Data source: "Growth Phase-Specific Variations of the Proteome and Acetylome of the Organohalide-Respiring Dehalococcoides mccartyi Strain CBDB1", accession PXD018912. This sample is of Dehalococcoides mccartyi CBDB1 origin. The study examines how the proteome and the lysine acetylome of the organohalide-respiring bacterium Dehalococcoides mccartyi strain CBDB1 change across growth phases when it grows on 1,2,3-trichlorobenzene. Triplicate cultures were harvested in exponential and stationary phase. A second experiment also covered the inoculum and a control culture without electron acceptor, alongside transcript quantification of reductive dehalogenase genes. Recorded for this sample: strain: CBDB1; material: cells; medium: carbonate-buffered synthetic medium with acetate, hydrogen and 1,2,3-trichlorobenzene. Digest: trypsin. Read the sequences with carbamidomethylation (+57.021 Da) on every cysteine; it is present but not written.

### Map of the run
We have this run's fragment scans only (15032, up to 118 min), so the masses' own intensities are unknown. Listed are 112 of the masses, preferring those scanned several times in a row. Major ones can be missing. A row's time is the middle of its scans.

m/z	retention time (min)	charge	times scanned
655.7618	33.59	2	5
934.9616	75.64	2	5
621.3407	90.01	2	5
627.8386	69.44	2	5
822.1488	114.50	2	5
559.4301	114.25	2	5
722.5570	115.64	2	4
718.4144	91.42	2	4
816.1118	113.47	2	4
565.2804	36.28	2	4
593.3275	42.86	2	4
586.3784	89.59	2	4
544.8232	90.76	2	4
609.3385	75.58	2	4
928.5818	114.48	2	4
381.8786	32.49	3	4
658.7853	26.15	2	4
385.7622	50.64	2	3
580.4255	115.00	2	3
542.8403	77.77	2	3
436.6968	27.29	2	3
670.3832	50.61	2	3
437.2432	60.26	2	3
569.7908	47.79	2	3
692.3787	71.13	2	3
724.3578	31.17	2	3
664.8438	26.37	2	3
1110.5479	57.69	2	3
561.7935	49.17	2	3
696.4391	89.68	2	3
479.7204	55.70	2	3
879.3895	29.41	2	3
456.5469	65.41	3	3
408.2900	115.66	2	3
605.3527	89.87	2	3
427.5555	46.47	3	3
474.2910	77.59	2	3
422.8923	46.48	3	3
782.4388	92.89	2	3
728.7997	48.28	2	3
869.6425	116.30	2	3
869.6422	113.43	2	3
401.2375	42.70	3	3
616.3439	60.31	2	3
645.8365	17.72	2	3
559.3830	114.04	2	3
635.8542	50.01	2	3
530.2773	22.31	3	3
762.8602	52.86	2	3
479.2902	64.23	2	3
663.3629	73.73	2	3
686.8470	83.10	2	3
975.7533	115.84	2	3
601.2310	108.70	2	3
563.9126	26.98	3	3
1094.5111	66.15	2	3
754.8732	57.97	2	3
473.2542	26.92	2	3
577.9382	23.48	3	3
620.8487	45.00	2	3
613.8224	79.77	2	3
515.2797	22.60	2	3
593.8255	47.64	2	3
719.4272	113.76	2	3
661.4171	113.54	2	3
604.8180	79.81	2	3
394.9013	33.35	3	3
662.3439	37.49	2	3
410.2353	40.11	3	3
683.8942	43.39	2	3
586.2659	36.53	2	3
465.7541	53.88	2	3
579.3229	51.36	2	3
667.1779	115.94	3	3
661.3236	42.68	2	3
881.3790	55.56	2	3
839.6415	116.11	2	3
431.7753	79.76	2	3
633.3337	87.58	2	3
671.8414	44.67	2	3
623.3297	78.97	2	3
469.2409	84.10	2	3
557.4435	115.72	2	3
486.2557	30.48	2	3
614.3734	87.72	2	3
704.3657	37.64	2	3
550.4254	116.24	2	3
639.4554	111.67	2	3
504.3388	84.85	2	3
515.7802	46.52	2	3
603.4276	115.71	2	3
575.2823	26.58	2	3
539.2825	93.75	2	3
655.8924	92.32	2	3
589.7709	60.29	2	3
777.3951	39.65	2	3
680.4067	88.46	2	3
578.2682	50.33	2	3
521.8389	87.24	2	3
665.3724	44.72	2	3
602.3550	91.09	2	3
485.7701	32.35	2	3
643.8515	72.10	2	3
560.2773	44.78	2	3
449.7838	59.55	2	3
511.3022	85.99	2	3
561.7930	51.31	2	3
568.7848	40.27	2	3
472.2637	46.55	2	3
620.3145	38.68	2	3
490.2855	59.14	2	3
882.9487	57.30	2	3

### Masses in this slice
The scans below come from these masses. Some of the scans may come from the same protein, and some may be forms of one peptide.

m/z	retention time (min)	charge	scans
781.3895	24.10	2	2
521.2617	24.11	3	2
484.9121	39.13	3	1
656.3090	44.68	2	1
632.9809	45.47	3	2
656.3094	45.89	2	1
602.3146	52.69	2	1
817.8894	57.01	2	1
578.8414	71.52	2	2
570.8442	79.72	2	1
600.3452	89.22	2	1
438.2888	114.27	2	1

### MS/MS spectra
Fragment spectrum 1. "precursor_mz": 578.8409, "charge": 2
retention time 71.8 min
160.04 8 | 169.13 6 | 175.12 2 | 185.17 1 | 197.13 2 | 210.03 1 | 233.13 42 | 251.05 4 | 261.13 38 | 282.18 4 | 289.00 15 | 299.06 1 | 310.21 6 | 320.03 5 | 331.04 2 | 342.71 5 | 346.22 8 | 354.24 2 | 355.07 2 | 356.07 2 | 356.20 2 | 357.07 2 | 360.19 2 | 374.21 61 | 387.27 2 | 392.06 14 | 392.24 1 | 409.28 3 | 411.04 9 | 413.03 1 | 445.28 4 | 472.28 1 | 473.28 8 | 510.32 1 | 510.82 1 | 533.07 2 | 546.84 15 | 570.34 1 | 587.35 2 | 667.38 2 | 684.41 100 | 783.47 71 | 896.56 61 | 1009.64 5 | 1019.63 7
Peptide: M[+15.9949]LIVPAELVR 0.99
Protein: Uncharacterized protein (cbdbA1331, A0A916NZW8)
Ions assigned: y1 175.12, b2-CH4SO 197.13, a2 233.13, b2 261.13, b3-CH4SO 310.21, y6++ 342.71, a3 346.22, b3-H2O 356.20, b3 374.21, y3 387.27, y7++ 392.24, b4-CH4SO 409.28, a4 445.28, b4 473.28, parent-CH4SO++ 546.84, b5 570.34, y5 587.35, y6-NH3 667.38, y6 684.41, y7 783.47, y8 896.56, y9 1009.64

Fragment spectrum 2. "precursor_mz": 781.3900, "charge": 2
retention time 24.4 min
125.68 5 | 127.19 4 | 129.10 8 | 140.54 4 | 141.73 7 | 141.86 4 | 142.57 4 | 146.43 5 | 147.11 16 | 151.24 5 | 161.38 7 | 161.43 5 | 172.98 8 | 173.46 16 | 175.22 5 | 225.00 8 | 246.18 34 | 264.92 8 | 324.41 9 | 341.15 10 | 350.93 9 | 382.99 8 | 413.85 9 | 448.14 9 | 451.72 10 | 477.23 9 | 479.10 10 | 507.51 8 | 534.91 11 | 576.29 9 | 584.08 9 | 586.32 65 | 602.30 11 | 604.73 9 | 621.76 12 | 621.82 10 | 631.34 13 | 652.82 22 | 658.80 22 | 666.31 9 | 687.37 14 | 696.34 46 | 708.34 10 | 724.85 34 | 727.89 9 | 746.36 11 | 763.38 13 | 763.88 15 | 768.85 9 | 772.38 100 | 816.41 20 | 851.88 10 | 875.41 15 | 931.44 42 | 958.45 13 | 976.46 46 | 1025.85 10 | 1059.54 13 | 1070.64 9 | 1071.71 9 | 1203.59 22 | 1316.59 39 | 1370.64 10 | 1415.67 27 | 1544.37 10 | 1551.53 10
Peptide: LGSTGSKDETPGGEVK 0.99
Protein: Uncharacterized protein (cbdbA1331, A0A916NZW8)
Ions assigned: y1-H2O 129.10, y1 147.11, y2 246.18, int(PGGE) 341.15, y6 586.32, y12++ 602.30, b7 631.34, y13++ 652.82, b14++ 658.80, y7 687.37, y14++ 696.34, b15++ 708.34, y15++ 724.85, b8 746.36, parent-H2O++ 772.38, y8 816.41, b9 875.41, y9 931.44, b10-H2O 958.45, b10 976.46, y10 1059.54, y12 1203.59, b14 1316.59, b15 1415.67

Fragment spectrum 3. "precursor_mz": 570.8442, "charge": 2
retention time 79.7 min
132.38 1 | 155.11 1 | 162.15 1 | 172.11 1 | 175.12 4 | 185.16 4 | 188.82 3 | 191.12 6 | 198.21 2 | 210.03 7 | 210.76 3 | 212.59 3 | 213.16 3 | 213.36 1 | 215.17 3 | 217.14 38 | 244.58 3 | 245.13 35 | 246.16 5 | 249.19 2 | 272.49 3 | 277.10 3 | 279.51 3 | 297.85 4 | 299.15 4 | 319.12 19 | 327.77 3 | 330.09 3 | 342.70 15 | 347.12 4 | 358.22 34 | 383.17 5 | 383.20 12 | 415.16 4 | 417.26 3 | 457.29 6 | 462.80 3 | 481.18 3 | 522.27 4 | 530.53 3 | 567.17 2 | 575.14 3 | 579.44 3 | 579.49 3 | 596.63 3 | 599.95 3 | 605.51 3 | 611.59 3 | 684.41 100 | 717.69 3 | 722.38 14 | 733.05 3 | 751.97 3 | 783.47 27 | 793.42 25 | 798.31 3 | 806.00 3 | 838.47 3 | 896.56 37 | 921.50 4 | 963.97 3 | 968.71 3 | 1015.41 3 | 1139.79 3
Compared with scan 1, the neutral mass is about 15.99 Da lighter. Recurring here: that scan's y1, y6, y6++, y7 and y8. Shifted by that mass: scan 1's b2 to 245.13, b3 to 358.22, b4 to 457.29.
Peptide: MLIVPAELVR 0.90
Protein: Uncharacterized protein (cbdbA1331, A0A916NZW8)
Ions assigned: y1 175.12, int(IV-CO) 185.16, int(IV) 213.16, a2 217.14, b2 245.13, y6++ 342.70, b3 358.22, b4 457.29, y6 684.41, y7 783.47, y8 896.56

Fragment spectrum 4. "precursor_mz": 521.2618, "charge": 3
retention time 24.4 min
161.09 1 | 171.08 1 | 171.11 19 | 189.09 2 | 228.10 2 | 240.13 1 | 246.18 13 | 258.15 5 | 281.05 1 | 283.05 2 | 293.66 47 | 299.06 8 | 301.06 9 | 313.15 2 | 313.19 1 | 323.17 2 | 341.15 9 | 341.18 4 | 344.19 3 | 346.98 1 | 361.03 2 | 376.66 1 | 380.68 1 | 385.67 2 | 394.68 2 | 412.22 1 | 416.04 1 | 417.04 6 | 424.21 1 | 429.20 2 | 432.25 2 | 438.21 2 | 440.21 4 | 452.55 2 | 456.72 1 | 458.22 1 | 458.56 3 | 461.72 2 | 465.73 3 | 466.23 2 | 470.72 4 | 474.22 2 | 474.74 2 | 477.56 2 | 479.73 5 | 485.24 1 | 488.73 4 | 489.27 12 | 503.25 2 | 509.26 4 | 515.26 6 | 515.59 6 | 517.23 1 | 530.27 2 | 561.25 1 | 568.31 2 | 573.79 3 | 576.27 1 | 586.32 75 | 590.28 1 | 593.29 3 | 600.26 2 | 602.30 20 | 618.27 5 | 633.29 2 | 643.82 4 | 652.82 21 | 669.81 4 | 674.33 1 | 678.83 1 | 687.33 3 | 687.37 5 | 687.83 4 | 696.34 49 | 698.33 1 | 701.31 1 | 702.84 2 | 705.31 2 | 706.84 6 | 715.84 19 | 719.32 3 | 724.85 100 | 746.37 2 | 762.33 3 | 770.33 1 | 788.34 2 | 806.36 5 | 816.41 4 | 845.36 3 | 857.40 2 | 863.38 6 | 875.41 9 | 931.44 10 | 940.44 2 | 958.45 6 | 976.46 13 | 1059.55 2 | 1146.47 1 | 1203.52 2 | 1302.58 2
Same neutral mass as scan 2, at another charge and at about the same time. Recurring here: that scan's y6, y7, y8, y9, y12++, y13++, y14++ and y15++.
Peptide: LGSTGSKDETPGGEVK 0.99
Protein: Uncharacterized protein (cbdbA1331, A0A916NZW8)
Ions assigned: int(ST-CO) 161.09, int(ST-H2O) 171.08, b2 171.11, int(ST) 189.09, b3-H2O 240.13, y2 246.18, b3 258.15, y6++ 293.66, int(TPGG) 313.15, int(PGGE) 341.15, b4-H2O 341.18, y7++ 344.19, b9-H2O++ 429.20, y4 432.25, b9++ 438.21, int(PGGEV) 440.21, y9++ 466.23, int(KDET) 474.22, b10-H2O++ 479.73, b6-H2O 485.24, b10++ 488.73, y5 489.27, b6 503.25, parent-H2O+++ 515.26, parent-H2O+++ 13C 515.59, y10++ 530.27, y6-H2O 568.31, y11++ 573.79, y6 586.32, y12-H2O++ 593.29, y12++ 602.30, y13-H2O++ 643.82, y13++ 652.82, y7 687.37, y14++ 696.34, y15-H2O++ 715.84, y15++ 724.85, b8 746.37, y8 816.41, b9-H2O 857.40, b9 875.41, y9 931.44, b10-H2O 958.45, b10 976.46

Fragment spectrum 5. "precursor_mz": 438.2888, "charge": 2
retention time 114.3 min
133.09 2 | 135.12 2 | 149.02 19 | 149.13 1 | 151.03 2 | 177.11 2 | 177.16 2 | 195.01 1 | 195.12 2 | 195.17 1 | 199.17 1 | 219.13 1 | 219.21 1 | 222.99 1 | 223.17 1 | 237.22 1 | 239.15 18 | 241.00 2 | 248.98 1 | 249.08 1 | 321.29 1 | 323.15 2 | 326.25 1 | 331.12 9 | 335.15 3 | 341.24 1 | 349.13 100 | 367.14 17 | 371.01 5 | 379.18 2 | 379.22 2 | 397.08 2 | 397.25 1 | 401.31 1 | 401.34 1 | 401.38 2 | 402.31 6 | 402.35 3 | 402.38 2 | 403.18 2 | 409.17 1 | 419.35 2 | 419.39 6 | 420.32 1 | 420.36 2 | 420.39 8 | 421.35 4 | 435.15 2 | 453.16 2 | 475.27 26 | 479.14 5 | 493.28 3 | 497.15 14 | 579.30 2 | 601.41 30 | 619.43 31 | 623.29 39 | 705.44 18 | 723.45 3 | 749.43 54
Peptide: none found

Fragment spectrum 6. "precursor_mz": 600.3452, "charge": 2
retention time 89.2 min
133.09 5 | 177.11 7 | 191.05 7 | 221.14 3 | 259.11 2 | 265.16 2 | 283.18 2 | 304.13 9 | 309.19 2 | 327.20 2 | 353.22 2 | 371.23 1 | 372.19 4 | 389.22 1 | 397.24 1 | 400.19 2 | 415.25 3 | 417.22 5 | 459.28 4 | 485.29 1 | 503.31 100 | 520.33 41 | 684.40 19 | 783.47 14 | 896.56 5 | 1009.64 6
Peptide: [+43.0058]-M[+15.9949]LIVPAELVR 0.40
Protein: Uncharacterized protein (cbdbA1331, A0A916NZW8), if the peptide is right
Ions assigned: b1 191.05, b2 304.13, b3-CH4SO 353.22, a3 389.22, b3 417.22, y6 684.40, y7 783.47, y8 896.56, y9 1009.64

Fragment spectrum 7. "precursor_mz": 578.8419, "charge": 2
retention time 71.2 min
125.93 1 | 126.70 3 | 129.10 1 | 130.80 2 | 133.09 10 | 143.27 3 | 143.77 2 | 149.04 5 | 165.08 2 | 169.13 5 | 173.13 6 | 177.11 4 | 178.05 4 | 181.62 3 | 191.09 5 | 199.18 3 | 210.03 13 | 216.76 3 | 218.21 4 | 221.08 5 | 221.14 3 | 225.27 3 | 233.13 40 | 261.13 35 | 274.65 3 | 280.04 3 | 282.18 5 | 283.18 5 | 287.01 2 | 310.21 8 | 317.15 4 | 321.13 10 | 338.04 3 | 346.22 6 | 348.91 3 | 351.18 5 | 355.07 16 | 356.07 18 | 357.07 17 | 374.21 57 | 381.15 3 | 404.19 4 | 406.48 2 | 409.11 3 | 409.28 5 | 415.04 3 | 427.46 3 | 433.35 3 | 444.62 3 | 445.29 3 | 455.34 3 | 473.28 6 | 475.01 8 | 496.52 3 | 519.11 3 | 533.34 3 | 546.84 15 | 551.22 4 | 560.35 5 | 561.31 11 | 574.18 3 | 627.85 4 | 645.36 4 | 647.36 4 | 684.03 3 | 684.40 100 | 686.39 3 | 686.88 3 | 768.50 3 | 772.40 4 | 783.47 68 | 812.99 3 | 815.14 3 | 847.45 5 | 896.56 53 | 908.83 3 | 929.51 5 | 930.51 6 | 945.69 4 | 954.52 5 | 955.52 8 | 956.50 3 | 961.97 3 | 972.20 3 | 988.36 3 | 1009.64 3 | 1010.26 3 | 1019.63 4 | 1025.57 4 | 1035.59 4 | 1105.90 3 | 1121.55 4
Same precursor as scan 1. Recurring here: scan 1's b2, b3, b4, y6, y7, y8 and y9.
Peptide: M[+15.9949]LIVPAELVR 0.90
Protein: Uncharacterized protein (cbdbA1331, A0A916NZW8)
Ions assigned: a2 233.13, b2 261.13, b3-CH4SO 310.21, a3 346.22, b3 374.21, b4-CH4SO 409.28, a4 445.29, b4 473.28, parent-CH4SO++ 546.84, y6 684.40, y7 783.47, y8 896.56, y9 1009.64

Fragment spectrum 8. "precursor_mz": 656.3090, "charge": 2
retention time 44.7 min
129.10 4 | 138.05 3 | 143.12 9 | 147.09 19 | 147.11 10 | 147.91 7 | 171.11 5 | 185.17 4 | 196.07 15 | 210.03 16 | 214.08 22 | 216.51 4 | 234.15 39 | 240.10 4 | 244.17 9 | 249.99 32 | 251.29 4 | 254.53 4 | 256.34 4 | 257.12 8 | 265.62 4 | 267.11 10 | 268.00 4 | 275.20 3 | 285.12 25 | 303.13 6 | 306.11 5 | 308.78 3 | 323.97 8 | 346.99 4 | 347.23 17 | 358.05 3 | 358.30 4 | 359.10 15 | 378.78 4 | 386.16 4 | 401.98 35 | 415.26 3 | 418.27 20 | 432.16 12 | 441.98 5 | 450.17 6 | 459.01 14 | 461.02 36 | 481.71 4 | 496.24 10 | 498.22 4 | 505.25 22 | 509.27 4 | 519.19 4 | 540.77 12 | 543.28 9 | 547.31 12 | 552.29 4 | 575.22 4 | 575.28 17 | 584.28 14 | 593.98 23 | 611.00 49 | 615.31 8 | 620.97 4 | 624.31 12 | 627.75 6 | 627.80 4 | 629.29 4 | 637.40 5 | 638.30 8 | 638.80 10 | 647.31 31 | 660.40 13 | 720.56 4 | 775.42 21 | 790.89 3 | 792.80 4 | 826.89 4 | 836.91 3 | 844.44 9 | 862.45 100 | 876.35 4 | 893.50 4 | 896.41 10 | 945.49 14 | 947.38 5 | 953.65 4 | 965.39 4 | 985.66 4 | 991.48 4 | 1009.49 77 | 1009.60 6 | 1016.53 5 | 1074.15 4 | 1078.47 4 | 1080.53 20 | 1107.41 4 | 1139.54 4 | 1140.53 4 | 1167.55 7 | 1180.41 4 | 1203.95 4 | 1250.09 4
Peptide: GSSAM[+15.9949]SDLEALSK 0.99
Protein: Uncharacterized protein (cbdbA1331, A0A916NZW8)
Ions assigned: y1-H2O 129.10, y1 147.11, b3-H2O 214.08, y2 234.15, b4-H2O 285.12, b4 303.13, int(SAM[+15.9949]) 306.11, y3 347.23, b5-CH4SO 386.16, y4 418.27, b5-H2O 432.16, b5 450.17, y9-H2O++ 496.24, y9++ 505.25, b6-H2O 519.19, y10++ 540.77, y5 547.31, y11-CH4SO++ 552.29, y11-H2O++ 575.28, y11++ 584.28, parent-CH4SO++ 624.31, y12++ 627.80, parent-H2O++ 647.31, y6 660.40, y7 775.42, y8-H2O 844.44, y8 862.45, y9-CH4SO 945.49, b10-H2O 947.38, b10 965.39, y9-H2O 991.48, y9 1009.49, y10-CH4SO 1016.53, b11 1078.47, y10 1080.53, y11 1167.55

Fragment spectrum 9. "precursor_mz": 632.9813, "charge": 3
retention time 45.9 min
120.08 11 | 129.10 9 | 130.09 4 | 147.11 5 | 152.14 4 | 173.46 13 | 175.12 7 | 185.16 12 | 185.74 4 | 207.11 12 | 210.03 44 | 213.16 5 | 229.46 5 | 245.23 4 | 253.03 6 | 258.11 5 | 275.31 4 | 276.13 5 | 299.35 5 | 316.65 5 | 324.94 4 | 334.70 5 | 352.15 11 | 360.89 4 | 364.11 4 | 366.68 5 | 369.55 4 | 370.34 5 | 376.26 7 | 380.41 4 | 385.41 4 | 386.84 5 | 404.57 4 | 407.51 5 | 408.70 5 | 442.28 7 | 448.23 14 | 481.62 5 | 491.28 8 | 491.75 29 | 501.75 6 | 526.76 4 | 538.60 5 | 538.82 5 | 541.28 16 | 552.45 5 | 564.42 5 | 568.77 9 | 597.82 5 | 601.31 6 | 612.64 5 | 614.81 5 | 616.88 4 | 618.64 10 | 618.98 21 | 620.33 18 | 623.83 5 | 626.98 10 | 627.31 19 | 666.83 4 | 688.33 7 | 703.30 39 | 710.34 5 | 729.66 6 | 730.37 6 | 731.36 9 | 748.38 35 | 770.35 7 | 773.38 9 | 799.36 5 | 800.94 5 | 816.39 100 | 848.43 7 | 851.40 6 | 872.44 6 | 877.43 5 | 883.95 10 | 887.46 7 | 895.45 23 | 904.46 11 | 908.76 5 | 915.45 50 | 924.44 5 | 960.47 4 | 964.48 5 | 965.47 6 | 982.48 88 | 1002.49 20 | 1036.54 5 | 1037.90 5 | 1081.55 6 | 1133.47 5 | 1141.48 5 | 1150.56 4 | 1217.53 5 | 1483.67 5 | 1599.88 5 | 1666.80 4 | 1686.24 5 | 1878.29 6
Peptide: [+43.0058]-SASREELVSFQEDTKK 0.85
Protein: Uncharacterized protein (cbdbA1331, A0A916NZW8)
Ions assigned: F immonium 120.08, y1-H2O 129.10, y1-NH3 130.09, y1 147.11, int(LV-CO) 185.16, int(LV) 213.16, int(QE) 258.11, int(FQ) 276.13, b6++ 352.15, y3 376.26, b7++ 408.70, y7++ 448.23, y4 491.28, y8++ 491.75, b9++ 501.75, y9++ 541.28, y10++ 597.82, y5 620.33, parent-H2O+++ 626.98, parent-NH3+++ 627.31, b6 703.30, y6-H2O 730.37, y6-NH3 731.36, y6 748.38, b7-NH3 799.36, b7 816.39, y14++ 848.43, y7-H2O 877.43, y15++ 883.95, a8 887.46, y7 895.45, b8 915.45, y8-H2O 964.48, y8 982.48, b9 1002.49, y9 1081.55

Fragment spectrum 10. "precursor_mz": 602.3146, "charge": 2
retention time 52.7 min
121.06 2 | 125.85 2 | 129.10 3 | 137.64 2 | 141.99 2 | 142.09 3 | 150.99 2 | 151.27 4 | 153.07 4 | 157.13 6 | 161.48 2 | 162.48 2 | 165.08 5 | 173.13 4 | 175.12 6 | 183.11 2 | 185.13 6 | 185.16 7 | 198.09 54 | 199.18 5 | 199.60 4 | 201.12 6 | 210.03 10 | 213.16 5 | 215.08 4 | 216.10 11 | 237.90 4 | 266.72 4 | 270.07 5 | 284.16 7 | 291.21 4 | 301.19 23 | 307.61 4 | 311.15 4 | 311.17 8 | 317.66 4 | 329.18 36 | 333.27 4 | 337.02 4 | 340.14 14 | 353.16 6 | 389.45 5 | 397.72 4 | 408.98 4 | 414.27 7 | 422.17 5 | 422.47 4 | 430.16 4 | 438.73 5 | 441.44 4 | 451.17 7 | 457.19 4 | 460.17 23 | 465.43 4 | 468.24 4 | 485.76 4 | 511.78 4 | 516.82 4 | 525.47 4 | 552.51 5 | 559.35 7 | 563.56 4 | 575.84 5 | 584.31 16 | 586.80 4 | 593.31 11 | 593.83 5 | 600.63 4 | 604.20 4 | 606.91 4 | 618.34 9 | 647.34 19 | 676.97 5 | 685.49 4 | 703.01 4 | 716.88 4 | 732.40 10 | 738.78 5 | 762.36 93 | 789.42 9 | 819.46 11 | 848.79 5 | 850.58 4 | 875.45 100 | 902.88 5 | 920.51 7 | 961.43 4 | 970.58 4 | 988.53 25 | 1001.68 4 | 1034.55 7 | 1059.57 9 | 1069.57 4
Peptide: GSALIDTELER 0.99
Protein: PHP domain protein (cbdbA669, A0A916KM72)
Ions assigned: int(AL-CO) 157.13, y1 175.12, int(AL) 185.13, b3-H2O 198.09, b3 216.10, a4 301.19, b4-H2O 311.17, b4 329.18, y8-H2O++ 485.76, parent-H2O++ 593.31, y5 647.34, y6 762.36, y7 875.45, y8 988.53, y9 1059.57

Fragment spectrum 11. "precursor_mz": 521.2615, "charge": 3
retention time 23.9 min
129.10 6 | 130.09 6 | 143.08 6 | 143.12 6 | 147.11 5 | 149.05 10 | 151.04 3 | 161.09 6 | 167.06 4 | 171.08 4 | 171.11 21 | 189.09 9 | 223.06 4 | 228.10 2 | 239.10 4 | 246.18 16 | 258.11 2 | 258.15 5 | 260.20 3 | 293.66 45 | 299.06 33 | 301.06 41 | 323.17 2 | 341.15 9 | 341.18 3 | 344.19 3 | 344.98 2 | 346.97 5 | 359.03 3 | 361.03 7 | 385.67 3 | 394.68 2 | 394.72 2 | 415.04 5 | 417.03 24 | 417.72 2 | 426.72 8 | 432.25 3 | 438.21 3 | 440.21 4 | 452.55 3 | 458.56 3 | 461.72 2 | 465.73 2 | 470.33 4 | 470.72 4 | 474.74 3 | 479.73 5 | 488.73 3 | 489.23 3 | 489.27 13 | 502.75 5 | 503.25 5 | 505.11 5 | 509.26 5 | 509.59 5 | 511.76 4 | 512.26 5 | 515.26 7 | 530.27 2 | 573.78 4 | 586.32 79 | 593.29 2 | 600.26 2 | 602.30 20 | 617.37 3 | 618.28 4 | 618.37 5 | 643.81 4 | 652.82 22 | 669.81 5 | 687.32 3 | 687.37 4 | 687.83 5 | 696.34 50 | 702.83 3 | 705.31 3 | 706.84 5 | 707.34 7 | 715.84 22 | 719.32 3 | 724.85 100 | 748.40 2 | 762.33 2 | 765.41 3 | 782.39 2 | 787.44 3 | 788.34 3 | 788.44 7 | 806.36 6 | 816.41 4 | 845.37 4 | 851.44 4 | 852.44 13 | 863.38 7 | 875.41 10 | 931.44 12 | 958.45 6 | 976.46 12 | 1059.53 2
Same precursor as scan 4. Recurring here: scan 4's y8, y9, y10++, y11++, y12++, y13++, y14++ and y15++.
Peptide: LGSTGSKDETPGGEVK 0.99
Protein: Uncharacterized protein (cbdbA1331, A0A916NZW8)
Ions assigned: y1-H2O 129.10, y1-NH3 130.09, a2 143.12, y1 147.11, int(ST-CO) 161.09, int(ST-H2O) 171.08, b2 171.11, int(ST) 189.09, y2 246.18, b3 258.15, y6++ 293.66, int(PGGE) 341.15, b4-H2O 341.18, y7++ 344.19, y4 432.25, b9++ 438.21, int(PGGEV) 440.21, b10-H2O++ 479.73, b10++ 488.73, b10++ 13C 489.23, y5 489.27, parent-H2O+++ 515.26, y10++ 530.27, y11++ 573.78, y6 586.32, y12-H2O++ 593.29, y12++ 602.30, y13-H2O++ 643.81, y13++ 652.82, y7 687.37, y14++ 696.34, y15-H2O++ 715.84, y15++ 724.85, y8 816.41, b9 875.41, y9 931.44, b10-H2O 958.45, b10 976.46, y10 1059.53

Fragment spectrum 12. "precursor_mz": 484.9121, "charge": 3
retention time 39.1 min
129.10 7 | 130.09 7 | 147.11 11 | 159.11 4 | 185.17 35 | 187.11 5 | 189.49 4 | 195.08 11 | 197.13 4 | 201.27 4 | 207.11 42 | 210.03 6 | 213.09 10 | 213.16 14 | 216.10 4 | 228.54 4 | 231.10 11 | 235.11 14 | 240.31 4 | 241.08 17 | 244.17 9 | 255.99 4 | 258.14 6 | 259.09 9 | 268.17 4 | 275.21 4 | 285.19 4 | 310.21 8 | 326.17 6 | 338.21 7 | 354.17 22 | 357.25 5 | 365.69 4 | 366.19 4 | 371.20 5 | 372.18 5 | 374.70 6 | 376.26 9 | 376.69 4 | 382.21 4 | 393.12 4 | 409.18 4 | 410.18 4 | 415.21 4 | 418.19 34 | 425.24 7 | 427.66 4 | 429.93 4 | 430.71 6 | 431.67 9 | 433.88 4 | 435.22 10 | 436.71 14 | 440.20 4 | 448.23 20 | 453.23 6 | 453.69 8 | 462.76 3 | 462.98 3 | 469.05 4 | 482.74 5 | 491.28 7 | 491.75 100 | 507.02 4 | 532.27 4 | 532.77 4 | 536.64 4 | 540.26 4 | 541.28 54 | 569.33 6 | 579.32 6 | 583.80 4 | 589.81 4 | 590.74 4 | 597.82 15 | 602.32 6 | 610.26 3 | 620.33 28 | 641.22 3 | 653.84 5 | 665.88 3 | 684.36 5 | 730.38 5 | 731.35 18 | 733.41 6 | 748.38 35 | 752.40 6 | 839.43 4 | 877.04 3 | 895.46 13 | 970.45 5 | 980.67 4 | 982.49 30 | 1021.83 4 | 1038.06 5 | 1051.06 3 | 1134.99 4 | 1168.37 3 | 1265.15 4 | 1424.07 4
Against scan 9, this peptide measures about 444.21 Da lighter. Recurring here: scan 9's y5, y6, y7, y7++, y8, y8++, y9++ and y10++. Moved by the same mass: scan 9's b6 to 259.09 (b2 here), b7 to 372.18 (b3 here).
Peptide: EELVSFQEDTKK 0.99
Protein: Uncharacterized protein (cbdbA1331, A0A916NZW8)
Ions assigned: y1-H2O 129.10, y1-NH3 130.09, y1 147.11, int(VS-CO) 159.11, int(LV-CO) 185.17, int(VS) 187.11, int(SF-CO) 207.11, int(LV) 213.16, a2 231.10, int(SF) 235.11, b2-H2O 241.08, b2 259.09, y2 275.21, b3-H2O 354.17, y6-H2O++ 365.69, y6-NH3++ 366.19, b3 372.18, y6++ 374.70, y3 376.26, y7++ 448.23, b4-H2O 453.23, y8-H2O++ 482.74, y4 491.28, y8++ 491.75, y9-H2O++ 532.27, y9-H2O++ 13C 532.77, b5-H2O 540.26, y9++ 541.28, y10++ 597.82, y5-H2O 602.32, y5 620.33, y11-NH3++ 653.84, y6-H2O 730.38, y6-NH3 731.35, y6 748.38, y7 895.46, y8 982.49

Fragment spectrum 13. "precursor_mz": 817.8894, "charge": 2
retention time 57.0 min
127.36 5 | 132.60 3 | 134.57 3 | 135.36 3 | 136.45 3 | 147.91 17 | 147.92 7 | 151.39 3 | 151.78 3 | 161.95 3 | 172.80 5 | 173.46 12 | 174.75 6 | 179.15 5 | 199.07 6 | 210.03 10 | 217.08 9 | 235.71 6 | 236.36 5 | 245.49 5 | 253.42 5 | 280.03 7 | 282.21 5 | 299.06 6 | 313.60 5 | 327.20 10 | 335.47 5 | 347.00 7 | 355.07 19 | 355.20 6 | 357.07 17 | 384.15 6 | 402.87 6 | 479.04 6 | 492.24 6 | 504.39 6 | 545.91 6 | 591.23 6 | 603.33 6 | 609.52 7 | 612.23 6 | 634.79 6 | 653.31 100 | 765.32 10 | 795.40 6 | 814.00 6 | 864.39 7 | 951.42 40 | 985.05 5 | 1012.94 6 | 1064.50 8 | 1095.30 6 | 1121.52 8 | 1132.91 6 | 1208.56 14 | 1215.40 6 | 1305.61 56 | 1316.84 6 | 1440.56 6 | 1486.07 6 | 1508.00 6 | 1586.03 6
Peptide: ESIPSGISVDECVSR 0.99
Protein: PHP domain protein (cbdbA669, A0A916KM72)
Ions assigned: b2-H2O 199.07, b2 217.08, int(IPSG) 355.20, y12++ 653.31, y6 765.32, y7 864.39, y8 951.42, y9 1064.50, y10 1121.52, y11 1208.56, y12 1305.61

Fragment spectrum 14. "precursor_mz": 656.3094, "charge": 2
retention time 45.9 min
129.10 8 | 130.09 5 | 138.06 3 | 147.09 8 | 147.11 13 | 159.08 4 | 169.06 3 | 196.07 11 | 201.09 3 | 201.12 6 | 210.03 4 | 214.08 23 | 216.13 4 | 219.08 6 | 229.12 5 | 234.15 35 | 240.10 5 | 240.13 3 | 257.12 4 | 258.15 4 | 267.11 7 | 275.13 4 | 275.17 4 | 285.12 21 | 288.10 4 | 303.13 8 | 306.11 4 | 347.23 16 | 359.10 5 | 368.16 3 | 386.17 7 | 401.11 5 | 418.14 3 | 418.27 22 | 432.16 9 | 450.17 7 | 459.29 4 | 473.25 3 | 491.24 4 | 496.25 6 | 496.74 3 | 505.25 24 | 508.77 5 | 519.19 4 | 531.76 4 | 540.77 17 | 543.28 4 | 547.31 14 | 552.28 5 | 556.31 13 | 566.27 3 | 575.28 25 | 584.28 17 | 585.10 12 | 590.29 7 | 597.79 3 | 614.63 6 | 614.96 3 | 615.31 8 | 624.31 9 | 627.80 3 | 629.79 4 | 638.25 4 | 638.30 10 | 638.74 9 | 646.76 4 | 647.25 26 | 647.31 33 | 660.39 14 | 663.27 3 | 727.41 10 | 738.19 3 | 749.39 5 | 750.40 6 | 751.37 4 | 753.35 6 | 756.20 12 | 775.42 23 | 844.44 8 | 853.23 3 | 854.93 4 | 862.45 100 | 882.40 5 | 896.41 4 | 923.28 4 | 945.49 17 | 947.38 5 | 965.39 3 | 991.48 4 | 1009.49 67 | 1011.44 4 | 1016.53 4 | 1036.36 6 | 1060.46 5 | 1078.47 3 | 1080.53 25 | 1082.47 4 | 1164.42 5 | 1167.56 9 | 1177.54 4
The same precursor as scan 8. Recurring here: scan 8's y8, y9, y9++, y10, y10++, y11, y11++ and y12++.
Peptide: GSSAM[+15.9949]SDLEALSK 0.99
Protein: Uncharacterized protein (cbdbA1331, A0A916NZW8)
Ions assigned: y1-H2O 129.10, y1-NH3 130.09, y1 147.11, int(SA) 159.08, int(EA) 201.09, int(LS) 201.12, b3-H2O 214.08, y2-H2O 216.13, int(AM[+15.9949]) 219.08, y2 234.15, a4 275.13, b4-H2O 285.12, int(SAM[+15.9949]-H2O) 288.10, b4 303.13, int(SAM[+15.9949]) 306.11, y3 347.23, b5-CH4SO 386.17, y4 418.27, b5-H2O 432.16, b5 450.17, y9-CH4SO++ 473.25, y9-H2O++ 496.25, y9++ 505.25, y10-CH4SO++ 508.77, b6-H2O 519.19, y10-H2O++ 531.76, y10++ 540.77, y5 547.31, y11-CH4SO++ 552.28, y11-H2O++ 575.28, y11++ 584.28, parent-CH4SO++ 624.31, y12++ 627.80, parent-H2O++ 647.31, y6 660.39, y7 775.42, y8-H2O 844.44, y8 862.45, y9-CH4SO 945.49, b10-H2O 947.38, b10 965.39, y9-H2O 991.48, y9 1009.49, y10-CH4SO 1016.53, b11-H2O 1060.46, b11 1078.47, y10 1080.53, y11 1167.56
Probably co-isolated: DLAEEYGADTAR, charge 2, m/z 655.80; its peaks: b2 229.12, y6 590.29, y7 753.35, y8 882.40, y9 1011.44, y10 1082.47

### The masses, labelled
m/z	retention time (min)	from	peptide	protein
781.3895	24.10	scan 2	LGSTGSKDETPGGEVK	Uncharacterized protein (A0A916NZW8)
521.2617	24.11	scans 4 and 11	LGSTGSKDETPGGEVK	Uncharacterized protein (A0A916NZW8)
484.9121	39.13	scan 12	EELVSFQEDTKK	Uncharacterized protein (A0A916NZW8)
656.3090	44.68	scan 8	GSSAM[+15.9949]SDLEALSK	Uncharacterized protein (A0A916NZW8)
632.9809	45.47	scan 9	[+43.0058]-SASREELVSFQEDTKK	Uncharacterized protein (A0A916NZW8)
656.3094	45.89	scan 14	GSSAM[+15.9949]SDLEALSK	Uncharacterized protein (A0A916NZW8)
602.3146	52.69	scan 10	GSALIDTELER	cbdbA669
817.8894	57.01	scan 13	ESIPSGISVDECVSR	cbdbA669
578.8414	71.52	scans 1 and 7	M[+15.9949]LIVPAELVR	Uncharacterized protein (A0A916NZW8)
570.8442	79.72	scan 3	MLIVPAELVR	Uncharacterized protein (A0A916NZW8)
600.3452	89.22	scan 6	[+43.0058]-M[+15.9949]LIVPAELVR (only a guess)	Uncharacterized protein (A0A916NZW8), if the peptide is right
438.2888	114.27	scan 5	unlabelled	-

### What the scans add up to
- Scans 1, 2, 3, 4, 7, 8, 9, 11, 12 and 14: 5 peptides of Uncharacterized protein (cbdbA1331, A0A916NZW8). These scans cover residues 6-15, 70-85 and 104-132 of its 136 residues. Scan 6 may belong here too.
- Scans 10 and 13: 2 peptides of PHP domain protein (cbdbA669, A0A916KM72). These scans cover residues 77-91 and 110-120 of its 219 residues.